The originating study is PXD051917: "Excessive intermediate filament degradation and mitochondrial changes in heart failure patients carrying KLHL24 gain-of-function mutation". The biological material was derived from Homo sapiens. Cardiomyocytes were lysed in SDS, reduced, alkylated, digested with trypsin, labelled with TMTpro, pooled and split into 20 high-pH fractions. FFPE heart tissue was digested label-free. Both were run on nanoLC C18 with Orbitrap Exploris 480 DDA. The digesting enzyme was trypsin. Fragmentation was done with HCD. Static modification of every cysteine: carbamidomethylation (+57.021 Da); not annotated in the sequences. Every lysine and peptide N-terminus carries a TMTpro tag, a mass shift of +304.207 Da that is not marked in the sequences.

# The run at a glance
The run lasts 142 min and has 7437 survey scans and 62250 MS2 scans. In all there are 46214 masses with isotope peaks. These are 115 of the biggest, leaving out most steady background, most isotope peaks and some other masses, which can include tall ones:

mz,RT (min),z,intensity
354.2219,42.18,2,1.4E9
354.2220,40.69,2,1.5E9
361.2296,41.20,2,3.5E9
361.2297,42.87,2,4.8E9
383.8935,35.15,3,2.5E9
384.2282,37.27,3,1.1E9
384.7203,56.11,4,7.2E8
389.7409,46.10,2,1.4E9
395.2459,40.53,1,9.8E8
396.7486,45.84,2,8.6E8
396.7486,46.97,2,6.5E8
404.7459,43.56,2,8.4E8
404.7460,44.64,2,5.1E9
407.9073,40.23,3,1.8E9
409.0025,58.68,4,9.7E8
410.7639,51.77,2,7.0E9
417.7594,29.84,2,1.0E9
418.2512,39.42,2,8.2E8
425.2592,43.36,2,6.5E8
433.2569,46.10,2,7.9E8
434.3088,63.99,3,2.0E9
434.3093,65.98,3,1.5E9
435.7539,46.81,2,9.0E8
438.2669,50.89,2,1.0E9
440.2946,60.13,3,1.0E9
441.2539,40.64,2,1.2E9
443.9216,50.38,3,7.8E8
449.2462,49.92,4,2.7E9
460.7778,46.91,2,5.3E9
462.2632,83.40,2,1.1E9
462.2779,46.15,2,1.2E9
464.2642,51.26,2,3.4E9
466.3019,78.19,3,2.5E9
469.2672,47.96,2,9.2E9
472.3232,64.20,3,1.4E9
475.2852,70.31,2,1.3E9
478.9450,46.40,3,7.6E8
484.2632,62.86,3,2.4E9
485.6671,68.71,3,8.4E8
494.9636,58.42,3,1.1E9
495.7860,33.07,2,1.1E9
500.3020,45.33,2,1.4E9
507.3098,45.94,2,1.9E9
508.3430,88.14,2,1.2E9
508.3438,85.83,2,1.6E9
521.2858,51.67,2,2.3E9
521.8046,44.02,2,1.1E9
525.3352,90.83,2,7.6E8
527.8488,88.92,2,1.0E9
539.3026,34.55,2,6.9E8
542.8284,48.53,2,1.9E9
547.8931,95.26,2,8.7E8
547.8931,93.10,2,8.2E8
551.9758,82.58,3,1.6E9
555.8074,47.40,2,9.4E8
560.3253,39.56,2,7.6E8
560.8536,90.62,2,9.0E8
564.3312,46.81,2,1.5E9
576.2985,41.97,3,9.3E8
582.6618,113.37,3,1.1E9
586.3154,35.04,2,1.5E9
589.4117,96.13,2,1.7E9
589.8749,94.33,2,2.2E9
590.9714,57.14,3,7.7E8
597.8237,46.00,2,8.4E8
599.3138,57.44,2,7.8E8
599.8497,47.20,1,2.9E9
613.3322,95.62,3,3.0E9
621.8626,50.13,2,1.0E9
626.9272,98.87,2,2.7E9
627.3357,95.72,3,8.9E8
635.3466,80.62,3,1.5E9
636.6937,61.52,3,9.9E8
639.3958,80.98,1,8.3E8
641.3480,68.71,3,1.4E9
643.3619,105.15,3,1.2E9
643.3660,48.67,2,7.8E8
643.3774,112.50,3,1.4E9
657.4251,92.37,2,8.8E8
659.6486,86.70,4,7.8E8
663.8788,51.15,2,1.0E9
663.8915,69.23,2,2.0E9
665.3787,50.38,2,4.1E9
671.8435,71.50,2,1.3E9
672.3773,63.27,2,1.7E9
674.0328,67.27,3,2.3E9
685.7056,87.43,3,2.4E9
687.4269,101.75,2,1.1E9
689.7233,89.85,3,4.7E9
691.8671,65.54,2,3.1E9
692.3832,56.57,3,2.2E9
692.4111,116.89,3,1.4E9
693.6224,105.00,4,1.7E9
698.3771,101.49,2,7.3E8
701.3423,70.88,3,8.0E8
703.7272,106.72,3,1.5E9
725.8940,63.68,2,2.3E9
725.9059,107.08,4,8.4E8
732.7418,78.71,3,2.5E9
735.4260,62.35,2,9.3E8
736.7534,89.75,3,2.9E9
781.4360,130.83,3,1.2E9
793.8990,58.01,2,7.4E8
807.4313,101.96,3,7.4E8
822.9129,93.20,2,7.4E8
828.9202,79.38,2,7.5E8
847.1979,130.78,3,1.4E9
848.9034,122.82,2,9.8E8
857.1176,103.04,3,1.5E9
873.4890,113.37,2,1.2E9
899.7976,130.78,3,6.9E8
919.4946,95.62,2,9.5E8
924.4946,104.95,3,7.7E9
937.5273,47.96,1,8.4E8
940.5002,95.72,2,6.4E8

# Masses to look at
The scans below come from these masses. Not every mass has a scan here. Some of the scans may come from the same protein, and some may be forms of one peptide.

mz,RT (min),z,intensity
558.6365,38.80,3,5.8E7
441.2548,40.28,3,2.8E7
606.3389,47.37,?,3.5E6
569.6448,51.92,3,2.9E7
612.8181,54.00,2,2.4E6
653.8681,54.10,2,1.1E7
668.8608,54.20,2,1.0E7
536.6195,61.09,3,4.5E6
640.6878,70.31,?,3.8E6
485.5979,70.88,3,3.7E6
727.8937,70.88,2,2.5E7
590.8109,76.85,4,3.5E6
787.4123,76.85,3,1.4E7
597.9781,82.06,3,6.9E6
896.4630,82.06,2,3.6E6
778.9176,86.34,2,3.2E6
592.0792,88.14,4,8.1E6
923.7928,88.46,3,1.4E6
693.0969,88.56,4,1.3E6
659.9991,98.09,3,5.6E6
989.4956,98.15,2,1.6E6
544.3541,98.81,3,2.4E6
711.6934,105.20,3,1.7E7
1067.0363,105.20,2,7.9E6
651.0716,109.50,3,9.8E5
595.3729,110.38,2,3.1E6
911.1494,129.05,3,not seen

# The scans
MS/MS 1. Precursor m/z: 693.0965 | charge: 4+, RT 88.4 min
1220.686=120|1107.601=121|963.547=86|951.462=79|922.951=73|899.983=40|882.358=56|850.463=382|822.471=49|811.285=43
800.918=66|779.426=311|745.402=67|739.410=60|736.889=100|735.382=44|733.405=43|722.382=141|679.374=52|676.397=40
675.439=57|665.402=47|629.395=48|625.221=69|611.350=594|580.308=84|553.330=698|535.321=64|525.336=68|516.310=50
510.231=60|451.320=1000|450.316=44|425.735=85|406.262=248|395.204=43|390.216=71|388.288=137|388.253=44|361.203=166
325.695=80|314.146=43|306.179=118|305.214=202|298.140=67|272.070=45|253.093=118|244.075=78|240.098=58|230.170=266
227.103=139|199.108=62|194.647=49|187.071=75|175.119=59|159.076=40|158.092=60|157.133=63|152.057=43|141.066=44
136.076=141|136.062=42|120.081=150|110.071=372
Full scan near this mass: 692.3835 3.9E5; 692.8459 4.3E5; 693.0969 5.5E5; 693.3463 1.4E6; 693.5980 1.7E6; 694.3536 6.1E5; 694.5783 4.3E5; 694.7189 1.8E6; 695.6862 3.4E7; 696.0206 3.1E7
Assignments: 451.32 [y1 +K], 611.35 [y2 +C], 306.18 [y2^2+], 739.41 [y3 +Q], 406.26 [b1 +T], 553.33 [b2 +F], 779.43 [b4 +PE], 850.46 [b5 +A], 963.55 [b6 +I], 1107.60 [b8 +SG], 1220.69 [b9 +I], 679.37 [b10^2+ +H], 736.89 [b11^2+ +D], 800.92 [b12^2+ +Q], 922.95 [b14^2+ +ED], 951.46 [b15^2+ +G], 722.38 [y3-NH3], 535.32 [b2-H2O], 525.34 [a2], 822.47 [a5], 159.08 [int(GE-CO)], 187.07 [int(GE)], 199.11 [int(PE-CO)], 227.10 [int(PE)], 253.09 [int(HD)], 298.14 [int(PEA)], 395.20 [int(SGIH)], 110.07 [imm. H], 120.08 [imm. F], 305.21 [whole tag]
Sequences that fit:
1. TFPEAISGIHDQEDGEQCK [0.99]
Protein: Nebulin-related-anchoring protein (NRAP, Q86VF7)

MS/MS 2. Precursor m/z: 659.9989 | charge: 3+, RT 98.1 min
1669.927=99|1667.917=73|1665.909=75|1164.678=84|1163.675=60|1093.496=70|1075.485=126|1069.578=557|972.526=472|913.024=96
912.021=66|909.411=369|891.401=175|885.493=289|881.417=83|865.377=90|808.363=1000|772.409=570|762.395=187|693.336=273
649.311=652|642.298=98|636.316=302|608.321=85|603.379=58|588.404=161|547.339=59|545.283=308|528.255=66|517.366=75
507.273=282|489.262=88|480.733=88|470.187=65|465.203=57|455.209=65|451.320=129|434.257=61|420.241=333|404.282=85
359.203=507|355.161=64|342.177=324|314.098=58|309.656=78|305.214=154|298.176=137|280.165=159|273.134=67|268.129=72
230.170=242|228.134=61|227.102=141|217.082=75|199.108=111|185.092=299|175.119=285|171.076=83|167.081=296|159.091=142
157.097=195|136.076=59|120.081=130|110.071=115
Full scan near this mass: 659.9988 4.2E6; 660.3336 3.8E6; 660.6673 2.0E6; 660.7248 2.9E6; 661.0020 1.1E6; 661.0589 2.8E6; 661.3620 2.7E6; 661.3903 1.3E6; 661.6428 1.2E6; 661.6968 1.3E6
Assignments: 175.12 [y1 +R], 359.20 [y3 +PS], 545.28 [y4 +W], 772.41 [y6 +IN], 885.49 [y7 +L], 972.53 [y8 +S], 1069.58 [y9 +P], 420.24 [b1 +D], 507.27 [b2 +S], 636.32 [b3 +E], 693.34 [b4 +G], 808.36 [b5 +D], 909.41 [b6 +T], 1093.50 [b8 +PS], 342.18 [y3-NH3], 528.26 [y4-NH3], 642.30 [y5-NH3], 489.26 [b2-H2O], 891.40 [b6-H2O], 1075.49 [b8-H2O], 608.32 [a3], 881.42 [a6], 157.10 [int(PS-CO)], 167.08 [int(PS-H2O)], 185.09 [int(PS)], 199.11 [int(TP)], 217.08 [int(SE)], 228.13 [int(IN)], 280.17 [int(PSL-H2O)], 298.18 [int(PSL)], 159.09 [imm. W], 305.21 [whole tag]
Sequences that fit:
1. DSEGDTPSLINWPSR [0.99]
Protein: Supervillin (SVIL, O95425)

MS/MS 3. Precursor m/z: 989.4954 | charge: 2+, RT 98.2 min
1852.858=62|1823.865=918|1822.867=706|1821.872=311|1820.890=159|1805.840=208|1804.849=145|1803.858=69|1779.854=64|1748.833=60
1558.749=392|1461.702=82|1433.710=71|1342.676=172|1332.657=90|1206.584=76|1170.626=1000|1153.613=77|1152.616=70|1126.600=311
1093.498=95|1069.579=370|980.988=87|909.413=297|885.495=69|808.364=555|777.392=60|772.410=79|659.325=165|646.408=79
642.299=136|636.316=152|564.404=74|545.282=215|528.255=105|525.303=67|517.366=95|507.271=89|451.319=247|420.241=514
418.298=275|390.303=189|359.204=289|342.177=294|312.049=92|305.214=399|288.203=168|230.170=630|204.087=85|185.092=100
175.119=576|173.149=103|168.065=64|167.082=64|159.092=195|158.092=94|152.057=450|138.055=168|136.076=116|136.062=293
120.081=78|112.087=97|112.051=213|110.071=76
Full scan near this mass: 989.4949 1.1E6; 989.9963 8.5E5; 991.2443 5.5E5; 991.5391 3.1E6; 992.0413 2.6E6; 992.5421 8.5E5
Same neutral mass as scan 2, in a different charge state and at about the same time. The peaks in common include scan 2's b6, b8, y1, y3, y4, y6, y7 and y9.
Assignments: 175.12 [y1 +R], 359.20 [y3 +PS], 545.28 [y4 +W], 659.33 [y5 +N], 772.41 [y6 +I], 885.50 [y7 +L], 1069.58 [y9 +PS], 1170.63 [y10 +T], 1342.68 [y12 +GD], 1558.75 [y14 +SE], 420.24 [b1 +D], 507.27 [b2 +S], 636.32 [b3 +E], 808.36 [b5 +GD], 909.41 [b6 +T], 1093.50 [b8 +PS], 1206.58 [b9 +L], 1433.71 [b11 +IN], 1803.86 [b14 +WPS], 158.09 [y1-NH3], 342.18 [y3-NH3], 528.26 [y4-NH3], 642.30 [y5-NH3], 1152.62 [y10-H2O], 980.99 [parent-NH3^2+], 167.08 [int(PS-H2O)], 185.09 [int(PS)], 525.30 [int(PSLIN)], 112.09 [imm. R-NH3], 159.09 [imm. W], 305.21 [whole tag], 1153.61 [y10-H2O 13C], 1804.85 [b14 13C], 1805.84 [b14 13C2]
Sequences that fit:
1. DSEGDTPSLINWPSR [0.99]
Protein: Supervillin (SVIL, O95425)

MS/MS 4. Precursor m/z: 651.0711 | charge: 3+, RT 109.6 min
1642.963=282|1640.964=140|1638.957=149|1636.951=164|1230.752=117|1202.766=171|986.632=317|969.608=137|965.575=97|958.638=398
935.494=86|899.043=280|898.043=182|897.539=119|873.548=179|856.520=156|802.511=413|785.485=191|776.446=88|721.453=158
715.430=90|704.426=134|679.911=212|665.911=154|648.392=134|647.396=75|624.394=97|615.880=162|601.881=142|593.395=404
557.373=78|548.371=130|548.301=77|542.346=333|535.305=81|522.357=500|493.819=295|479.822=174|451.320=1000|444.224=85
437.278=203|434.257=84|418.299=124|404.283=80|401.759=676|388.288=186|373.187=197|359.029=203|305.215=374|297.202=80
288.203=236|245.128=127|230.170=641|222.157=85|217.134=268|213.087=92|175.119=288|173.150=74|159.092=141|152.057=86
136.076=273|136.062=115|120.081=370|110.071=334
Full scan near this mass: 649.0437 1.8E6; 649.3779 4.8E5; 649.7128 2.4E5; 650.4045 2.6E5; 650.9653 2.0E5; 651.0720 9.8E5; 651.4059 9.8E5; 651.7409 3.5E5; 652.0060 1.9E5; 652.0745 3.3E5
Assignments: 451.32 [y1 +K], 522.36 [y2 +A], 593.40 [y3 +A], 297.20 [y3^2+], 721.45 [y4 +Q], 965.58 [y6 +PF], 418.30 [b1 +L], 802.51 [b4 +RLD], 401.76 [b4^2+], 873.55 [b5 +A], 437.28 [b5^2+], 986.63 [b6 +L], 493.82 [b6^2+], 542.35 [b7^2+ +P], 1230.75 [b8 +F], 615.88 [b8^2+], 679.91 [b9^2+ +Q], 715.43 [b10^2+ +A], 704.43 [y4-NH3], 557.37 [b2-NH3], 785.49 [b4-NH3], 856.52 [b5-NH3], 969.61 [b6-NH3], 958.64 [a6], 1202.77 [a8], 217.13 [int(PF-CO)], 245.13 [int(PF)], 373.19 [int(PFQ)], 444.22 [int(PFQA)], 120.08 [imm. F], 305.22 [whole tag]
Sequences that fit:
1. LRLDALPFQAAK [0.99]
Protein: Nebulin-related-anchoring protein (NRAP, Q86VF7)

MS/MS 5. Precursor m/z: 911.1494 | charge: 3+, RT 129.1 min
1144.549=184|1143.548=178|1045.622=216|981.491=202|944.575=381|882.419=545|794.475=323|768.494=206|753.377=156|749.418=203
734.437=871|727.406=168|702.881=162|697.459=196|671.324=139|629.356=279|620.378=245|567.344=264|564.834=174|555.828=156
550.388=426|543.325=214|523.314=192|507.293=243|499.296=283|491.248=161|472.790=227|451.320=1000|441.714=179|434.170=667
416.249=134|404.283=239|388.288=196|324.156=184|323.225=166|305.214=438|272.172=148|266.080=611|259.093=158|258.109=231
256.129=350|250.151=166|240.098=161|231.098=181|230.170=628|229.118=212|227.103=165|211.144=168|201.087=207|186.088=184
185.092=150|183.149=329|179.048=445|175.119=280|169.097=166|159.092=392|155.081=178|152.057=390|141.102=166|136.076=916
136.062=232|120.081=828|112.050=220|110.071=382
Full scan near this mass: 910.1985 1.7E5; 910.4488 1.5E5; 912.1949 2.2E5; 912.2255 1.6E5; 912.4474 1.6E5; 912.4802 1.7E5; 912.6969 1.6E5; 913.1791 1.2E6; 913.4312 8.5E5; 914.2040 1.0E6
Assignments: 179.05 [y1 +C], 266.08 [y2 +S], 434.17 [y4 +PA], 734.44 [b4], 944.58 [b6 +PI], 1045.62 [b7 +T], 305.21 [whole tag]
Sequences that fit:
1. SLTQPITTEEVVIAATEPIPASC [0.90]
Protein: Supervillin (SVIL, O95425)

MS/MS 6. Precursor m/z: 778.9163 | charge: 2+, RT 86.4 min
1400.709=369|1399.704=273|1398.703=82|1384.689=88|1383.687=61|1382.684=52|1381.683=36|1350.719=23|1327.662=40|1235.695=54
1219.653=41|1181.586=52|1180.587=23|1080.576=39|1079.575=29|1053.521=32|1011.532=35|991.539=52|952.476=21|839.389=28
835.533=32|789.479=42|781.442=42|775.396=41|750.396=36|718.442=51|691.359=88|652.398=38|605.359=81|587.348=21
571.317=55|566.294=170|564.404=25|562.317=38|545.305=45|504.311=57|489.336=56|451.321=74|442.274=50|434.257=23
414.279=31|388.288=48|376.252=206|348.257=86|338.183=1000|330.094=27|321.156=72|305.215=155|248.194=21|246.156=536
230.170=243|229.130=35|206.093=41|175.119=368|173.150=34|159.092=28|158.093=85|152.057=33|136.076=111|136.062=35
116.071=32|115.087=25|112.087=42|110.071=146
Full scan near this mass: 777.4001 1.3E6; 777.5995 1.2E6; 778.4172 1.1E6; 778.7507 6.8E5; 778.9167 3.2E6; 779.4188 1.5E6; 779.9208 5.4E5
Assignments: 175.12 [y1 +R], 338.18 [y2 +Y], 566.29 [y4 +LD], 839.39 [y7 +ASD], 952.48 [y8 +L], 1053.52 [y9 +T], 1181.59 [y10 +Q], 376.25 [b1 +A], 504.31 [b2 +Q], 605.36 [b3 +T], 718.44 [b4 +L], 789.48 [b5 +A], 991.54 [b7 +SD], 1219.65 [b9 +LD], 158.09 [y1-NH3], 321.16 [y2-NH3], 587.35 [b3-H2O], 348.26 [a1], 112.09 [imm. R-NH3], 136.08 [imm. Y], 305.22 [whole tag]
Sequences that fit:
1. AQTLASDLDYR [0.99]
Protein: Nebulin-related-anchoring protein (NRAP, Q86VF7)

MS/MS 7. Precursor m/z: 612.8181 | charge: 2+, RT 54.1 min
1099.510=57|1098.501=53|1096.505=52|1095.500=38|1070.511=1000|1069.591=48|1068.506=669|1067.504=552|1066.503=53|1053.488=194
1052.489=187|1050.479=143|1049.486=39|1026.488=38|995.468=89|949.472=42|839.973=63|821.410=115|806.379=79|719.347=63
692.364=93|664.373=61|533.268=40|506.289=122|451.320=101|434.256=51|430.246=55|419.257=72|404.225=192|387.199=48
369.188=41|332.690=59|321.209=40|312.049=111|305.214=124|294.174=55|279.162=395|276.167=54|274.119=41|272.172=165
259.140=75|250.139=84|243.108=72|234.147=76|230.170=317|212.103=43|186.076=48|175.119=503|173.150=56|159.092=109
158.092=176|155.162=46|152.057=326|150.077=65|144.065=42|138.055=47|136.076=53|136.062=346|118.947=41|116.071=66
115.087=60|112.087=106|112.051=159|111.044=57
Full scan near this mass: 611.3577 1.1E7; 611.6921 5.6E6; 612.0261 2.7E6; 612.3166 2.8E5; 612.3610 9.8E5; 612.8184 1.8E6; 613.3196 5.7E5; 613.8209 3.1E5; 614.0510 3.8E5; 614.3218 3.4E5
Assignments: 175.12 [y1 +R], 276.17 [y2 +T], 404.23 [y3 +Q], 533.27 [y4 +E], 719.35 [y5 +W], 806.38 [y6 +S], 419.26 [b1 +N], 506.29 [b2 +S], 692.36 [b3 +W], 821.41 [b4 +E], 949.47 [b5 +Q], 158.09 [y1-NH3], 259.14 [y2-NH3], 387.20 [y3-NH3], 664.37 [a3], 112.09 [imm. R-NH3], 159.09 [imm. W], 305.21 [whole tag]
Sequences that fit:
1. NSWEQTR [0.99]
Protein: Nebulin-related-anchoring protein (NRAP, Q86VF7)

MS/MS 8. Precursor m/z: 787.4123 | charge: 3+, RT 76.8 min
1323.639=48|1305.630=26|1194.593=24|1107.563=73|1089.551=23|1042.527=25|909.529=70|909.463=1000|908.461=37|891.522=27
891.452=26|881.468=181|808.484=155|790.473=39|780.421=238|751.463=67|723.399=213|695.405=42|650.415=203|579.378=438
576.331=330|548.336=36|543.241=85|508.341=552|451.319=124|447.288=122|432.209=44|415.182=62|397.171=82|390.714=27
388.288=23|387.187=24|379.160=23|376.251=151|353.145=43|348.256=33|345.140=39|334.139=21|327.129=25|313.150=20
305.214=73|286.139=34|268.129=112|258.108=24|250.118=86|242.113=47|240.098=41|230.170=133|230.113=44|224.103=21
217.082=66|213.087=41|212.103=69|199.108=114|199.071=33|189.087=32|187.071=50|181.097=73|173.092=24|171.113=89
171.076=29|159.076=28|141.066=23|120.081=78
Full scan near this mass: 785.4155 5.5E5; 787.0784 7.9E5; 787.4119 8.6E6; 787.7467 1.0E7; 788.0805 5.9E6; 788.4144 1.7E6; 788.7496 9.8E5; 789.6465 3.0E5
Assignments: 451.32 [y1 +K], 508.34 [y2 +G], 579.38 [y3 +A], 650.42 [y4 +A], 751.46 [y5 +T], 808.48 [y6 +G], 909.53 [y7 +T], 376.25 [b1 +A], 447.29 [b2 +A], 576.33 [b3 +E], 723.40 [b4 +F], 780.42 [b5 +G], 909.46 [b6 +E], 1107.56 [b8 +PT], 1194.59 [b9 +S], 1323.64 [b10 +E], 790.47 [y6-H2O], 891.52 [y7-H2O], 891.45 [b6-H2O], 1089.55 [b8-H2O], 1305.63 [b10-H2O], 348.26 [a1], 548.34 [a3], 695.41 [a4], 881.47 [a6], 141.07 [int(TG-H2O)], 159.08 [int(TG)], 171.08 [int(TS-H2O)], 171.11 [int(PT-CO)], 173.09 [int(TA)], 181.10 [int(PT-H2O)], 187.07 [int(GE)], 189.09 [int(TS)], 199.07 [int(SE-H2O)], 199.11 [int(PT)], 212.10 [int(QT-H2O)], 217.08 [int(SE)], 230.11 [int(QT)], 240.10 [int(EQ-H2O)], 258.11 [int(EQ)], 268.13 [int(PTS-H2O)], 286.14 [int(PTS)], 327.13 [int(SEQ-H2O)], 334.14 [int(EFG)], 345.14 [int(SEQ)], 415.18 [int(EPTS)], 543.24 [int(PTSEQ)], 120.08 [imm. F], 305.21 [whole tag]
Sequences that fit:
1. AAEFGEPTSEQTGTAAGK [0.99]
Protein: Supervillin (SVIL, O95425)

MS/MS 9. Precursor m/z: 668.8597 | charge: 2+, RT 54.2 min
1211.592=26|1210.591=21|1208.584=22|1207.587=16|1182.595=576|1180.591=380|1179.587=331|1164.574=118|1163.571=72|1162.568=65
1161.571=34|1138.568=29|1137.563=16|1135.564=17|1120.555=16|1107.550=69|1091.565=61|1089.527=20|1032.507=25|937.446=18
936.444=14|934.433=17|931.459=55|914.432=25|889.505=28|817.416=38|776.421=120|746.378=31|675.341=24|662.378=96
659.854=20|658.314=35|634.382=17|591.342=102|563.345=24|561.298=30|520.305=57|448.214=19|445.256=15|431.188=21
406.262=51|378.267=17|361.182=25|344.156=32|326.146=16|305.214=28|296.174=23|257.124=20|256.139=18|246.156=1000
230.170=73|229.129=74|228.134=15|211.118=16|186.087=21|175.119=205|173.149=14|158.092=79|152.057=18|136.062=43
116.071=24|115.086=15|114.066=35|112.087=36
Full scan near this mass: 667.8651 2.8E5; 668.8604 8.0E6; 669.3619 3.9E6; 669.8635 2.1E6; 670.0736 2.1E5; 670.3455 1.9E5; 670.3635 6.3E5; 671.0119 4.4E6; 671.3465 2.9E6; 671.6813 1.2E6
Assignments: 175.12 [y1 +R], 246.16 [y2 +A], 361.18 [y3 +D], 448.21 [y4 +S], 561.30 [y5 +L], 675.34 [y6 +N], 746.38 [y7 +A], 817.42 [y8 +A], 931.46 [y9 +N], 406.26 [b1 +T], 520.31 [b2 +N], 591.34 [b3 +A], 662.38 [b4 +A], 776.42 [b5 +N], 889.51 [b6 +L], 1091.57 [b8 +SD], 158.09 [y1-NH3], 229.13 [y2-NH3], 344.16 [y3-NH3], 431.19 [y4-NH3], 658.31 [y6-NH3], 914.43 [y9-NH3], 378.27 [a1], 563.35 [a3], 634.38 [a4], 659.85 [parent-H2O^2+], 186.09 [int(NA)], 228.13 [int(NL)], 257.12 [int(NAA)], 112.09 [imm. R-NH3], 305.21 [whole tag]
Sequences that fit:
1. TNAANLSDAR [0.99]
Protein: Nebulin-related-anchoring protein (NRAP, Q86VF7)

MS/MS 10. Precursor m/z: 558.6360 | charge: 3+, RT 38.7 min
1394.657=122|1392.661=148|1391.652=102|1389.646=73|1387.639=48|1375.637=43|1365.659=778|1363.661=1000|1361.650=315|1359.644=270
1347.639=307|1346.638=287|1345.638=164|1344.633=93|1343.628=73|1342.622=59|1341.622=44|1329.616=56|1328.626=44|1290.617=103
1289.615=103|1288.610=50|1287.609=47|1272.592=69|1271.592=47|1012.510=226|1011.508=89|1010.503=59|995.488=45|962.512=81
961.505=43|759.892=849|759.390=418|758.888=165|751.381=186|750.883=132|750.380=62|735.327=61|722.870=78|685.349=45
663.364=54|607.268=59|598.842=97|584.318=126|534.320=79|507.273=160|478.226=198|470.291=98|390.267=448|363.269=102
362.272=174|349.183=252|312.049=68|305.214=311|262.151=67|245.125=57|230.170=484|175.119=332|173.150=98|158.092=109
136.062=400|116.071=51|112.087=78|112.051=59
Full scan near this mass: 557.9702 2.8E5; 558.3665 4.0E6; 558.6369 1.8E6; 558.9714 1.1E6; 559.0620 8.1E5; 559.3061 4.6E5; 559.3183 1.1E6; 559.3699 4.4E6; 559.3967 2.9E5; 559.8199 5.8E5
Assignments: 175.12 [y1 +R], 262.15 [y2 +S], 349.18 [y3 +S], 478.23 [y4 +E], 607.27 [y5 +E], 735.33 [y6 +Q], 584.32 [y7^2+ +K], 507.27 [b2 +SD], 470.29 [b3^2+ +K], 534.32 [b4^2+ +Q], 598.84 [b5^2+ +E], 663.36 [b6^2+ +E], 158.09 [y1-NH3], 245.13 [y2-NH3], 112.09 [imm. R-NH3], 305.21 [whole tag]
Sequences that fit:
1. SDKQEESSR [0.99]
Protein: Supervillin (SVIL, O95425)

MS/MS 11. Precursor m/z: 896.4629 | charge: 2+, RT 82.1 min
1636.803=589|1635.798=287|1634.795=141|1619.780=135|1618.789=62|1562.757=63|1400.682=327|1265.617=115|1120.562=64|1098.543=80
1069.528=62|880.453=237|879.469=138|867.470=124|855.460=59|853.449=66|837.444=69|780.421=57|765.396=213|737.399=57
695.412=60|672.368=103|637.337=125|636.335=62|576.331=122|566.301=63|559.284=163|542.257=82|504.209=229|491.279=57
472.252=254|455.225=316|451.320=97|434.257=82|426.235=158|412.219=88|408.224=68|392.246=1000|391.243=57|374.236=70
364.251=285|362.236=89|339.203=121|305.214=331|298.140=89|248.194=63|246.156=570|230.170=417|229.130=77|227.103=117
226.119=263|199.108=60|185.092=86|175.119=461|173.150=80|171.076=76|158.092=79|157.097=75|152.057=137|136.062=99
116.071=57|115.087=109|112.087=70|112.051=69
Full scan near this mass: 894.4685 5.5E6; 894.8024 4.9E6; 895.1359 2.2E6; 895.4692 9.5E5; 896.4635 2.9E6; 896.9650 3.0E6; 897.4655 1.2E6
Assignments: 175.12 [y1 +R], 246.16 [y2 +A], 472.25 [y4 +PE], 559.28 [y5 +S], 672.37 [y6 +L], 1069.53 [y10], 1400.68 [y13 +PSF], 392.25 [b1 +S], 576.33 [b3 +PS], 780.42 [b5 +FG], 1120.56 [b8 +DPQ], 158.09 [y1-NH3], 229.13 [y2-NH3], 455.23 [y4-NH3], 542.26 [y5-NH3], 879.47 [y8-H2O], 880.45 [y8-NH3], 364.25 [a1], 157.10 [int(PS-CO)], 185.09 [int(PS)], 199.11 [int(PE-CO)], 226.12 [int(PQ)], 227.10 [int(PE)], 298.14 [int(PEA)], 339.20 [int(PQL)], 426.24 [int(PQLS)], 504.21 [int(PSFGD)], 112.09 [imm. R-NH3], 305.21 [whole tag]
Sequences that fit:
1. SPSFGDPQLSPEAR [0.99]
Protein: Supervillin (SVIL, O95425)

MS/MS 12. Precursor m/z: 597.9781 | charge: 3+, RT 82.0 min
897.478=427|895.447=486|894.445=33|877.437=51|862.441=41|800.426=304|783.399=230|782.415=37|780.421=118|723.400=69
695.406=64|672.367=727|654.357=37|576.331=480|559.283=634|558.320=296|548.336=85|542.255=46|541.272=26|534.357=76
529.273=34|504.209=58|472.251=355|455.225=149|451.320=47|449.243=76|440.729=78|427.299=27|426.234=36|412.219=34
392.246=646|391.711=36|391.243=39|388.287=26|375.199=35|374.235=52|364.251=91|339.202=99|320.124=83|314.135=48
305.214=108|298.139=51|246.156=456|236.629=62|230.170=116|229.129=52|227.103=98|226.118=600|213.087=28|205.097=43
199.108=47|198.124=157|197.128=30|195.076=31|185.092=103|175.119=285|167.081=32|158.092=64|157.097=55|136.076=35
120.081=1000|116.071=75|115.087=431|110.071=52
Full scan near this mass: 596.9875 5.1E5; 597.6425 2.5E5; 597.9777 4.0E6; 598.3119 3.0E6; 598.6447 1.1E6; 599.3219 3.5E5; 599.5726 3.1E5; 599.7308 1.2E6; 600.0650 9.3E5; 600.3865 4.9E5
The same neutral mass as scan 11, in a different charge state and at about the same time. The peaks in common include scan 11's b1, b3, b5, y1, y2, y4, y5 and y6.
Assignments: 175.12 [y1 +R], 246.16 [y2 +A], 375.20 [y3 +E], 472.25 [y4 +P], 236.63 [y4^2+], 559.28 [y5 +S], 672.37 [y6 +L], 800.43 [y7 +Q], 897.48 [y8 +P], 449.24 [y8^2+], 392.25 [b1 +S], 576.33 [b3 +PS], 723.40 [b4 +F], 780.42 [b5 +G], 895.45 [b6 +D], 158.09 [y1-NH3], 229.13 [y2-NH3], 455.23 [y4-NH3], 541.27 [y5-H2O], 542.26 [y5-NH3], 654.36 [y6-H2O], 782.42 [y7-H2O], 783.40 [y7-NH3], 391.71 [y7-H2O^2+], 440.73 [y8-NH3^2+], 558.32 [b3-H2O], 877.44 [b6-H2O], 364.25 [a1], 548.34 [a3], 695.41 [a4], 157.10 [int(PS-CO)], 167.08 [int(PS-H2O)], 185.09 [int(PS)], 198.12 [int(PQ-CO)], 199.11 [int(PE-CO)], 205.10 [int(FG)], 213.09 [int(DP)], 226.12 [int(PQ)], 227.10 [int(PE)], 298.14 [int(PEA)], 314.14 [int(SPE)], 320.12 [int(FGD)], 339.20 [int(PQL)], 426.23 [int(PQLS)], 504.21 [int(PSFGD)], 120.08 [imm. F], 305.21 [whole tag]
Sequences that fit:
1. SPSFGDPQLSPEAR [0.99]
Protein: Supervillin (SVIL, O95425)

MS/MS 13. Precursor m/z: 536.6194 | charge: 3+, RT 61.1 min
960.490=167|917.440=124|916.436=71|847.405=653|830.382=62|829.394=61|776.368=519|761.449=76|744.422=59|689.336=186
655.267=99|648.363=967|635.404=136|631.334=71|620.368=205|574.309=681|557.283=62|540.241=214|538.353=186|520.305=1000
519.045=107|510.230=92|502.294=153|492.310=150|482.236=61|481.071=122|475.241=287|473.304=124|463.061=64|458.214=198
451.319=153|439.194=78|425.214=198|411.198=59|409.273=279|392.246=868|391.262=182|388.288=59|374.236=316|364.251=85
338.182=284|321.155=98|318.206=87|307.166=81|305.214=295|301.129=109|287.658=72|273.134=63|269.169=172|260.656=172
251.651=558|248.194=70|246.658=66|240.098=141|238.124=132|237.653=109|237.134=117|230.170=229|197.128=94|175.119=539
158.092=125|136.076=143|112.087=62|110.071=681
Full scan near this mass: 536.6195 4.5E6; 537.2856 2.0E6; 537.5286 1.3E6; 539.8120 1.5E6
Assignments: 175.12 [y1 +R], 338.18 [y2 +Y], 475.24 [y3 +H], 238.12 [y3^2+], 574.31 [y4 +V], 287.66 [y4^2+], 689.34 [y5 +D], 776.37 [y6 +S], 847.41 [y7 +A], 960.49 [y8 +L], 392.25 [b1 +S], 520.31 [b2 +Q], 648.36 [b3 +Q], 761.45 [b4 +L], 158.09 [y1-NH3], 321.16 [y2-NH3], 458.21 [y3-NH3], 557.28 [y4-NH3], 829.39 [y7-H2O], 830.38 [y7-NH3], 502.29 [b2-H2O], 631.33 [b3-NH3], 744.42 [b4-NH3], 364.25 [a1], 492.31 [a2], 620.37 [a3], 237.13 [int(VH)], 273.13 [int(HY-CO)], 301.13 [int(HY)], 439.19 [int(SDVH)], 110.07 [imm. H], 112.09 [imm. R-NH3], 136.08 [imm. Y], 305.21 [whole tag]
Sequences that fit:
1. SQQLASDVHYR [0.99]
Protein: Nebulin-related-anchoring protein (NRAP, Q86VF7)

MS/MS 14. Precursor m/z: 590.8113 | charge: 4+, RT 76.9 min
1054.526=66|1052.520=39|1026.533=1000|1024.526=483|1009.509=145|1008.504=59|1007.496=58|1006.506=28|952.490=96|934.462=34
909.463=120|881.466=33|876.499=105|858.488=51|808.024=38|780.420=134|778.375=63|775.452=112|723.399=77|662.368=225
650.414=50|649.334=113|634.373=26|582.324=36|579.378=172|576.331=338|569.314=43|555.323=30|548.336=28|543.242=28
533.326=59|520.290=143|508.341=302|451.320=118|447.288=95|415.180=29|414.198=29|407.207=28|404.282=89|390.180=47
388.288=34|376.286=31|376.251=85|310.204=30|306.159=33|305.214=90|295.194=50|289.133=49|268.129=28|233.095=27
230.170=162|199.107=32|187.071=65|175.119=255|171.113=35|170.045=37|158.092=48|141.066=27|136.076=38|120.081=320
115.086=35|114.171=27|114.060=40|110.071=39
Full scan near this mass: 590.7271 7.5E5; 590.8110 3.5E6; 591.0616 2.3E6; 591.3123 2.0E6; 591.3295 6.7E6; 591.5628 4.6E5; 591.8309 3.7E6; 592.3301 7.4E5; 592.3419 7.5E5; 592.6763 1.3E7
Same neutral mass as scan 8, in a different charge state and at about the same time. Shared peaks include scan 8's b3, b4, b5, b6, y1, y2, y3 and y4.
Assignments: 451.32 [y1 +K], 508.34 [y2 +G], 579.38 [y3 +A], 650.41 [y4 +A], 376.25 [b1 +A], 447.29 [b2 +A], 576.33 [b3 +E], 723.40 [b4 +F], 780.42 [b5 +G], 909.46 [b6 +E], 548.34 [a3], 881.47 [a6], 415.18 [int(EPTS)], 543.24 [int(PTSEQ)], 120.08 [imm. F], 305.21 [whole tag]
Sequences that fit:
1. AAEFGEPTSEQTGTAAGK [0.99]
Protein: Supervillin (SVIL, O95425)

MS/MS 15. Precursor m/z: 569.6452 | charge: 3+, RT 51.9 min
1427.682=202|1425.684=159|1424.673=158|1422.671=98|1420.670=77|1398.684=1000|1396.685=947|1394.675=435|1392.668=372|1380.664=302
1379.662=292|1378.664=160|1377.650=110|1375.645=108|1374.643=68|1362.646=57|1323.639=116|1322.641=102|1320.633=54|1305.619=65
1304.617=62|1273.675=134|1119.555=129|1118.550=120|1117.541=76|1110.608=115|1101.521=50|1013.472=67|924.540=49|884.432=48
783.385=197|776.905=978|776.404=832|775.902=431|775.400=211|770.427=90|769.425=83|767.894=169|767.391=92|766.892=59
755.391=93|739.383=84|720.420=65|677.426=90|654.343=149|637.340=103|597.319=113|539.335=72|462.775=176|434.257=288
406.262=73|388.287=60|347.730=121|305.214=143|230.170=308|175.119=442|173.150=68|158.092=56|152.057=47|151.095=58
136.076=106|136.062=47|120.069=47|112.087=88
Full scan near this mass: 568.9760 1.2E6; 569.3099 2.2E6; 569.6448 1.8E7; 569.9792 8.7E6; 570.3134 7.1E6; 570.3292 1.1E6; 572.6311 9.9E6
Assignments: 175.12 [y1 +R], 347.73 [y3^2+ +SK], 924.54 [y5 +TE], 462.78 [y5^2+], 1110.61 [y7 +GE], 1273.68 [y8 +Y], 637.34 [y8^2+], 434.26 [b1 +E], 597.32 [b2 +Y], 654.34 [b3 +G], 783.39 [b4 +E], 884.43 [b5 +T], 1013.47 [b6 +E], 158.09 [y1-NH3], 677.43 [y3-NH3], 406.26 [a1], 755.39 [a4], 112.09 [imm. R-NH3], 136.08 [imm. Y], 305.21 [whole tag]
Sequences that fit:
1. EYGETESKR [0.99]
Protein: Supervillin (SVIL, O95425)

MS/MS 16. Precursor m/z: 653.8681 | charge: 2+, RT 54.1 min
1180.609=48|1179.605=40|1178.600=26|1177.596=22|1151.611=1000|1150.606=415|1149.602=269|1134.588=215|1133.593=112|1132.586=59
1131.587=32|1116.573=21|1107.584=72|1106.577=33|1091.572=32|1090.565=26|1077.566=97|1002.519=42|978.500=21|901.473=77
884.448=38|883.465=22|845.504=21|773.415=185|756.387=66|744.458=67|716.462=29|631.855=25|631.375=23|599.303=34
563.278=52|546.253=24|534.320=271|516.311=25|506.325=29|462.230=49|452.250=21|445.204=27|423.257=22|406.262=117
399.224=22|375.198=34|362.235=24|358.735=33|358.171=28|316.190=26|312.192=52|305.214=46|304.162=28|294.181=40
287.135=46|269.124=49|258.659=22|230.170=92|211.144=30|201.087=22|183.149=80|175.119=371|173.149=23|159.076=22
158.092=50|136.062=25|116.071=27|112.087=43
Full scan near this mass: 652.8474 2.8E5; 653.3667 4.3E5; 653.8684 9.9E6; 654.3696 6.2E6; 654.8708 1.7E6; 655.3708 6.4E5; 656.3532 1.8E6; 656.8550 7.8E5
Assignments: 175.12 [y1 +R], 304.16 [y2 +E], 375.20 [y3 +A], 462.23 [y4 +S], 563.28 [y5 +T], 773.42 [y7 +PI], 901.47 [y8 +Q], 406.26 [b1 +T], 534.32 [b2 +Q], 631.38 [b3 +P], 744.46 [b4 +I], 845.50 [b5 +T], 158.09 [y1-NH3], 287.14 [y2-NH3], 358.17 [y3-NH3], 445.20 [y4-NH3], 546.25 [y5-NH3], 756.39 [y7-NH3], 883.47 [y8-H2O], 884.45 [y8-NH3], 516.31 [b2-H2O], 506.33 [a2], 716.46 [a4], 294.18 [int(PIT-H2O)], 312.19 [int(PIT)], 399.22 [int(PITS)], 599.30 [int(PITSAE)], 112.09 [imm. R-NH3], 305.21 [whole tag]
Sequences that fit:
1. TQPITSAER [0.99]
Protein: Supervillin (SVIL, O95425)

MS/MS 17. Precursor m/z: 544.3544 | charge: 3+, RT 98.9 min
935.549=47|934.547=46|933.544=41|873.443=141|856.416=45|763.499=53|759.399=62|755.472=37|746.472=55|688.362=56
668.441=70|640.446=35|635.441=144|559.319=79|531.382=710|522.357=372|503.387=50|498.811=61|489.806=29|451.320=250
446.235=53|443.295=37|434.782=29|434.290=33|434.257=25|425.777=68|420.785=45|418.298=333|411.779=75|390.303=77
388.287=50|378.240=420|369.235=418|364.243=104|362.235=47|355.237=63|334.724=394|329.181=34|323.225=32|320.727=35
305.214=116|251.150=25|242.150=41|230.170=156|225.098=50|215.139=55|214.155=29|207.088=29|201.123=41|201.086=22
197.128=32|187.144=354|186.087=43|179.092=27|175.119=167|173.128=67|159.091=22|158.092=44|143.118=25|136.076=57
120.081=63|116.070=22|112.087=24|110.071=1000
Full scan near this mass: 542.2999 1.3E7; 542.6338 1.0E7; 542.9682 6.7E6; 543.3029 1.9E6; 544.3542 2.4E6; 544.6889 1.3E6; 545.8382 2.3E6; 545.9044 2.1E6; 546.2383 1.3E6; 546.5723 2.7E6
Assignments: 451.32 [y1 +K], 522.36 [y2 +A], 635.44 [y3 +I], 763.50 [y4 +Q], 418.30 [b1 +L], 531.38 [b2 +L], 668.44 [b3 +H], 334.72 [b3^2+], 755.47 [b4 +S], 378.24 [b4^2+], 434.78 [b5^2+ +L], 498.81 [b6^2+ +Q], 434.29 [y1-NH3], 746.47 [y4-NH3], 369.24 [b4-H2O^2+], 425.78 [b5-H2O^2+], 489.81 [b6-H2O^2+], 390.30 [a1], 503.39 [a2], 640.45 [a3], 173.13 [int(SL-CO)], 201.12 [int(SL)], 207.09 [int(HS-H2O)], 214.16 [int(LQ-CO)], 225.10 [int(HS)], 242.15 [int(LQ)], 251.15 [int(LH)], 329.18 [int(SLQ)], 110.07 [imm. H], 305.21 [whole tag]
Sequences that fit:
1. LLHSLQIAK [0.99]
Protein: Nebulin-related-anchoring protein (NRAP, Q86VF7)

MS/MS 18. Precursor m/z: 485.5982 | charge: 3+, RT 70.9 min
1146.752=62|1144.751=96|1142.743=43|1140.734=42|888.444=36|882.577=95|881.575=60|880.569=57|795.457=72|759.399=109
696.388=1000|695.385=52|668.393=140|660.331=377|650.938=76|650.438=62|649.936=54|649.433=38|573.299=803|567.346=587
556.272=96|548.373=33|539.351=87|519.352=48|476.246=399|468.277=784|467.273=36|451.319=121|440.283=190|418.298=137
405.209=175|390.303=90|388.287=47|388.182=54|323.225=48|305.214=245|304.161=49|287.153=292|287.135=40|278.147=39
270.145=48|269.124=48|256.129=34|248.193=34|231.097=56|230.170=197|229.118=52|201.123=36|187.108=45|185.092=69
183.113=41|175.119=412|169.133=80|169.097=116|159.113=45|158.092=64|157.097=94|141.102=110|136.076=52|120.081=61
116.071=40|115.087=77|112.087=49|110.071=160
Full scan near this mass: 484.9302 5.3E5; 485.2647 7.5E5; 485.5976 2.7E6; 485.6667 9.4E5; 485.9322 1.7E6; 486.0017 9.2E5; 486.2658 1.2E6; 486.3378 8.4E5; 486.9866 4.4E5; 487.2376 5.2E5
Assignments: 175.12 [y1 +R], 304.16 [y2 +E], 405.21 [y3 +T], 476.25 [y4 +A], 573.30 [y5 +P], 287.15 [y5^2+], 660.33 [y6 +S], 759.40 [y7 +V], 888.44 [y8 +E], 468.28 [b1 +Y], 567.35 [b2 +V], 696.39 [b3 +E], 795.46 [b4 +V], 158.09 [y1-NH3], 287.14 [y2-NH3], 388.18 [y3-NH3], 556.27 [y5-NH3], 278.15 [y5-H2O^2+], 440.28 [a1], 539.35 [a2], 668.39 [a3], 141.10 [int(PA-CO)], 157.10 [int(SP-CO)], 159.11 [int(VS-CO)], 169.10 [int(PA)], 185.09 [int(SP)], 187.11 [int(VS)], 201.12 [int(VE-CO)], 229.12 [int(VE)], 231.10 [int(TE)], 256.13 [int(SPA)], 270.15 [int(PAT)], 112.09 [imm. R-NH3], 136.08 [imm. Y], 305.21 [whole tag]
Sequences that fit:
1. YVEVSPATER [0.99]
Protein: RNA-binding protein 12 (RBM12, Q9NTZ6)

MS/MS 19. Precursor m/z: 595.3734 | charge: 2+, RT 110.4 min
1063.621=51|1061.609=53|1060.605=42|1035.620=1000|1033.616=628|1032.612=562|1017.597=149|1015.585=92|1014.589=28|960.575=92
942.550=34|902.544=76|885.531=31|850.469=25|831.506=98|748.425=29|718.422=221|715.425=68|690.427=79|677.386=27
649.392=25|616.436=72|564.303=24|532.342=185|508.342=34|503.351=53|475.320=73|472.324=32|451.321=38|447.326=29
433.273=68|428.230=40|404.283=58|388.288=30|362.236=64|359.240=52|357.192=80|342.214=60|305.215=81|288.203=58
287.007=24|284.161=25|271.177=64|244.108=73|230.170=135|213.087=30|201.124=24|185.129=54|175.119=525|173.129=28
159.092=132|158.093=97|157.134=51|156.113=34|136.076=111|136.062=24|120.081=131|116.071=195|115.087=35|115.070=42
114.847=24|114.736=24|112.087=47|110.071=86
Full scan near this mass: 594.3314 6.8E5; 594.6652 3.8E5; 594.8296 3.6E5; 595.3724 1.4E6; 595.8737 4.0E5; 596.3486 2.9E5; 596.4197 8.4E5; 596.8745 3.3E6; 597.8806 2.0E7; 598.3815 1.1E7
Assignments: 175.12 [y1 +R], 288.20 [y2 +L], 359.24 [y3 +A], 472.32 [y4 +L], 715.43 [y6 +GW], 362.24 [b1 +G], 475.32 [b2 +I], 532.34 [b3 +G], 718.42 [b4 +W], 831.51 [b5 +L], 902.54 [b6 +A], 158.09 [y1-NH3], 271.18 [y2-NH3], 342.21 [y3-NH3], 447.33 [a2], 690.43 [a4], 357.19 [int(IGW)], 428.23 [int(GWLA)], 112.09 [imm. R-NH3], 159.09 [imm. W], 305.22 [whole tag]
Sequences that fit:
1. GIGWLALR [0.99]
Protein: Nebulin-related-anchoring protein (NRAP, Q86VF7)

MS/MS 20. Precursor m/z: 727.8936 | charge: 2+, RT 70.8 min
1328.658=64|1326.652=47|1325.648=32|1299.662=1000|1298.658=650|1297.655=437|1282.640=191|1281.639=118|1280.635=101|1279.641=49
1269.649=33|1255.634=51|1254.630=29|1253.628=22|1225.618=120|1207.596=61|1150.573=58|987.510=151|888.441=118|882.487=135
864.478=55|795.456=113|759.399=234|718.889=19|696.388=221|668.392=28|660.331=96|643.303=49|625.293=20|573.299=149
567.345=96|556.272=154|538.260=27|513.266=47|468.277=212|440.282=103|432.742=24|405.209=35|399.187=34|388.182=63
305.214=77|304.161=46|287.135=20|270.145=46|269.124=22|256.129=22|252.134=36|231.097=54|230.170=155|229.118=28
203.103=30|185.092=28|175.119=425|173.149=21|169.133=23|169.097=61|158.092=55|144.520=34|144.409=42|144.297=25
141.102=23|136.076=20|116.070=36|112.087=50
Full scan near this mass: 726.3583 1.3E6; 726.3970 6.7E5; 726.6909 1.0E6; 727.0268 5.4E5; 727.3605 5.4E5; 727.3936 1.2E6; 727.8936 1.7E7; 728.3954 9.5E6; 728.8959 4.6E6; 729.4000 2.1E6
Same neutral mass as scan 18, in a different charge state and at about the same time. Recurring here: scan 18's b4, y1, y2, y3, y5, y6, y7 and y8.
Assignments: 175.12 [y1 +R], 304.16 [y2 +E], 405.21 [y3 +T], 573.30 [y5 +PA], 660.33 [y6 +S], 759.40 [y7 +V], 888.44 [y8 +E], 987.51 [y9 +V], 468.28 [b1 +Y], 567.35 [b2 +V], 696.39 [b3 +E], 795.46 [b4 +V], 882.49 [b5 +S], 158.09 [y1-NH3], 287.14 [y2-NH3], 388.18 [y3-NH3], 556.27 [y5-NH3], 643.30 [y6-NH3], 864.48 [b5-H2O], 440.28 [a1], 668.39 [a3], 718.89 [parent-H2O^2+], 252.13 [int(PAT-H2O)], 256.13 [int(SPA)], 270.15 [int(PAT)], 399.19 [int(PATE)], 112.09 [imm. R-NH3], 136.08 [imm. Y], 305.21 [whole tag]
Sequences that fit:
1. YVEVSPATER [0.99]
Protein: RNA-binding protein 12 (RBM12, Q9NTZ6)

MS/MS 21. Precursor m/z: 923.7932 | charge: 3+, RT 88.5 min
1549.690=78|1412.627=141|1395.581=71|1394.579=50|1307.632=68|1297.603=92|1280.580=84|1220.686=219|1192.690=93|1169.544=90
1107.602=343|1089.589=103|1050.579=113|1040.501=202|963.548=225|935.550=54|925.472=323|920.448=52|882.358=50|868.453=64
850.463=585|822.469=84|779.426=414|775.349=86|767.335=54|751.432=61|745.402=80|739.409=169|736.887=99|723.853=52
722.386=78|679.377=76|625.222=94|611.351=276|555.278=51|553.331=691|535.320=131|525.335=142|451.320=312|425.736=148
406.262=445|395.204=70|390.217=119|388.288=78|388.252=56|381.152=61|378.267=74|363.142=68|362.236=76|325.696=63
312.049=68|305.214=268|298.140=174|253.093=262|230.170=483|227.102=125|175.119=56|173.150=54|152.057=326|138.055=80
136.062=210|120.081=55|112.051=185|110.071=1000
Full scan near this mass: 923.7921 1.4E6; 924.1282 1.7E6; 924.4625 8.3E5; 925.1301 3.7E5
The same neutral mass as scan 1, in a different charge state and at about the same time. Shared peaks include scan 1's b6, b8, b9, b10^2+, b11^2+, y1, y2 and y3.
Assignments: 451.32 [y1 +K], 611.35 [y2 +C], 739.41 [y3 +Q], 868.45 [y4 +E], 925.47 [y5 +G], 1040.50 [y6 +D], 1169.54 [y7 +E], 1297.60 [y8 +Q], 1412.63 [y9 +D], 1549.69 [y10 +H], 775.35 [y10^2+], 406.26 [b1 +T], 553.33 [b2 +F], 779.43 [b4 +PE], 850.46 [b5 +A], 963.55 [b6 +I], 1050.58 [b7 +S], 1107.60 [b8 +G], 1220.69 [b9 +I], 679.38 [b10^2+ +H], 736.89 [b11^2+ +D], 722.39 [y3-NH3], 1280.58 [y8-NH3], 535.32 [b2-H2O], 1089.59 [b8-H2O], 378.27 [a1], 525.34 [a2], 751.43 [a4], 822.47 [a5], 935.55 [a6], 1192.69 [a9], 227.10 [int(PE)], 253.09 [int(HD)], 298.14 [int(PEA)], 381.15 [int(HDQ)], 395.20 [int(SGIH)], 555.28 [int(PEAISG)], 110.07 [imm. H], 120.08 [imm. F], 305.21 [whole tag]
Sequences that fit:
1. TFPEAISGIHDQEDGEQCK [0.99]
Protein: Nebulin-related-anchoring protein (NRAP, Q86VF7)

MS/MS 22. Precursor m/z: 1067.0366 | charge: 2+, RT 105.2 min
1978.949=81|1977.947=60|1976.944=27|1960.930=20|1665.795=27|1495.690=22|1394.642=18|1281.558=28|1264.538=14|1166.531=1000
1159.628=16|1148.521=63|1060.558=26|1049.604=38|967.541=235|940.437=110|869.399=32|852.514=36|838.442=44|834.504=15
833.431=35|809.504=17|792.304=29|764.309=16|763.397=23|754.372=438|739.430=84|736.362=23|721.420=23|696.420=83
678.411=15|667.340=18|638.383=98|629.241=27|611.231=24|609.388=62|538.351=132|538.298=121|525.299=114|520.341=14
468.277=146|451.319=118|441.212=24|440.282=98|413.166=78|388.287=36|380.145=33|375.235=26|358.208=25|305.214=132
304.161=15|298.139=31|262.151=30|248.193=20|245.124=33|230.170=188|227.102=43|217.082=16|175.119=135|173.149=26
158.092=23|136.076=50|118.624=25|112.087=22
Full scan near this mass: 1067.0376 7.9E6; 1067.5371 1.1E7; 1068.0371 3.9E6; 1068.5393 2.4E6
Assignments: 175.12 [y1 +R], 262.15 [y2 +S], 375.24 [y3 +L], 538.30 [y4 +Y], 667.34 [y5 +E], 754.37 [y6 +S], 869.40 [y7 +D], 940.44 [y8 +A], 1166.53 [y10 +PE], 1281.56 [y11 +D], 1394.64 [y12 +L], 1495.69 [y13 +T], 1665.80 [y15 +GL], 468.28 [b1 +Y], 525.30 [b2 +G], 638.38 [b3 +L], 739.43 [b4 +T], 852.51 [b5 +L], 967.54 [b6 +D], 158.09 [y1-NH3], 245.12 [y2-NH3], 358.21 [y3-NH3], 736.36 [y6-H2O], 1148.52 [y10-H2O], 1264.54 [y11-NH3], 721.42 [b4-H2O], 834.50 [b5-H2O], 440.28 [a1], 217.08 [int(SE)], 227.10 [int(PE)], 298.14 [int(PEA)], 380.15 [int(SEY)], 413.17 [int(DPEA)], 629.24 [int(PEADSE)], 112.09 [imm. R-NH3], 136.08 [imm. Y], 305.21 [whole tag]
Sequences that fit:
1. YGLTLDPEADSEYLSR [0.99]
Protein: Supervillin (SVIL, O95425)

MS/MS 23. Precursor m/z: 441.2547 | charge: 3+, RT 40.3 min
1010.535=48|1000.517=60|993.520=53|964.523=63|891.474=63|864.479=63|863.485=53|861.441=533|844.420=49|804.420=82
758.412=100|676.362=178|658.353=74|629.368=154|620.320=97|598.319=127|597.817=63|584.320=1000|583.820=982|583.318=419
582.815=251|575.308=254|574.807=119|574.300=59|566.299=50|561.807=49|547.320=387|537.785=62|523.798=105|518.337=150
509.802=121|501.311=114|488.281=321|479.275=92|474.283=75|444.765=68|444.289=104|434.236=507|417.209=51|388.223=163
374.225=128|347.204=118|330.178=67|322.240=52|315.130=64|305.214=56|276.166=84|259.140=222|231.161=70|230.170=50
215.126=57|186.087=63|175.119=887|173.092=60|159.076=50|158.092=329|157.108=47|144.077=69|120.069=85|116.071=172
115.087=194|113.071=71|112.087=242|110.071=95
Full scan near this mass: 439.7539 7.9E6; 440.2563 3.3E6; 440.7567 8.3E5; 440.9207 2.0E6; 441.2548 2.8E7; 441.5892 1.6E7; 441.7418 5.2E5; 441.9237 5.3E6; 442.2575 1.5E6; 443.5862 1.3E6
Assignments: 175.12 [y1 +R], 276.17 [y2 +T], 347.20 [y3 +A], 434.24 [y4 +S], 547.32 [y5 +L], 676.36 [y6 +E], 804.42 [y7 +Q], 861.44 [y8 +G], 231.16 [b1^2+ +R], 518.34 [b2 +G], 388.22 [b4^2+ +QE], 444.77 [b5^2+ +L], 488.28 [b6^2+ +S], 523.80 [b7^2+ +A], 157.11 [y1-H2O], 158.09 [y1-NH3], 259.14 [y2-NH3], 330.18 [y3-NH3], 417.21 [y4-NH3], 658.35 [y6-H2O], 844.42 [y8-NH3], 501.31 [b2-NH3], 629.37 [b3-NH3], 758.41 [b4-NH3], 479.28 [b6-H2O^2+], 159.08 [int(SA)], 173.09 [int(AT)], 186.09 [int(GQ)], 315.13 [int(GQE)], 112.09 [imm. R-NH3], 305.21 [whole tag]
Sequences that fit:
1. RGQELSATR [0.99]
Protein: Supervillin (SVIL, O95425)

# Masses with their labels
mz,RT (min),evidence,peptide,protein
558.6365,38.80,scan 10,SDKQEESSR,SVIL
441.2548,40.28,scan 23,RGQELSATR,SVIL
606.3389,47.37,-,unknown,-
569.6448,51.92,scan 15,EYGETESKR,SVIL
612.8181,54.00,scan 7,NSWEQTR,NRAP
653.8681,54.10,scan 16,TQPITSAER,SVIL
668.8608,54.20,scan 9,TNAANLSDAR,NRAP
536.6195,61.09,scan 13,SQQLASDVHYR,NRAP
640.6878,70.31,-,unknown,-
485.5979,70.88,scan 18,YVEVSPATER,RBM12
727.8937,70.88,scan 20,YVEVSPATER,RBM12
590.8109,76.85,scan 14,AAEFGEPTSEQTGTAAGK,SVIL
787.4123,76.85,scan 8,AAEFGEPTSEQTGTAAGK,SVIL
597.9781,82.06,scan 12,SPSFGDPQLSPEAR,SVIL
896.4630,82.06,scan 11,SPSFGDPQLSPEAR,SVIL
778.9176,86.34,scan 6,AQTLASDLDYR,NRAP
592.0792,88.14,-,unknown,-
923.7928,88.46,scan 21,TFPEAISGIHDQEDGEQCK,NRAP
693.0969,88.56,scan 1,TFPEAISGIHDQEDGEQCK,NRAP
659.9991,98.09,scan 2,DSEGDTPSLINWPSR,SVIL
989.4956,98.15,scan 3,DSEGDTPSLINWPSR,SVIL
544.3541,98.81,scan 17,LLHSLQIAK,NRAP
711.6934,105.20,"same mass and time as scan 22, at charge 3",YGLTLDPEADSEYLSR,SVIL
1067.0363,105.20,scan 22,YGLTLDPEADSEYLSR,SVIL
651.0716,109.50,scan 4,LRLDALPFQAAK,NRAP
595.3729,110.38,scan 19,GIGWLALR,NRAP
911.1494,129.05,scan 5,SLTQPITTEEVVIAATEPIPASC,SVIL

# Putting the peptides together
- Scans 1, 4, 6, 7, 9, 13, 17, 19 and 21: 8 peptides of Nebulin-related-anchoring protein (NRAP, Q86VF7). These scans cover residues 78-96, 602-610, 643-653, 1043-1054, 1262-1271, 1421-1428, 1517-1523 and 1615-1625 of its 1730 residues.
- Scans 2, 3, 5, 8, 10, 11, 12, 14, 15, 16, 22 and 23: 9 peptides of Supervillin (SVIL, O95425). These scans cover residues 120-135, 153-161, 207-215, 261-274, 289-303, 657-665, 734-756, 946-954 and 1055-1072 of its 2214 residues.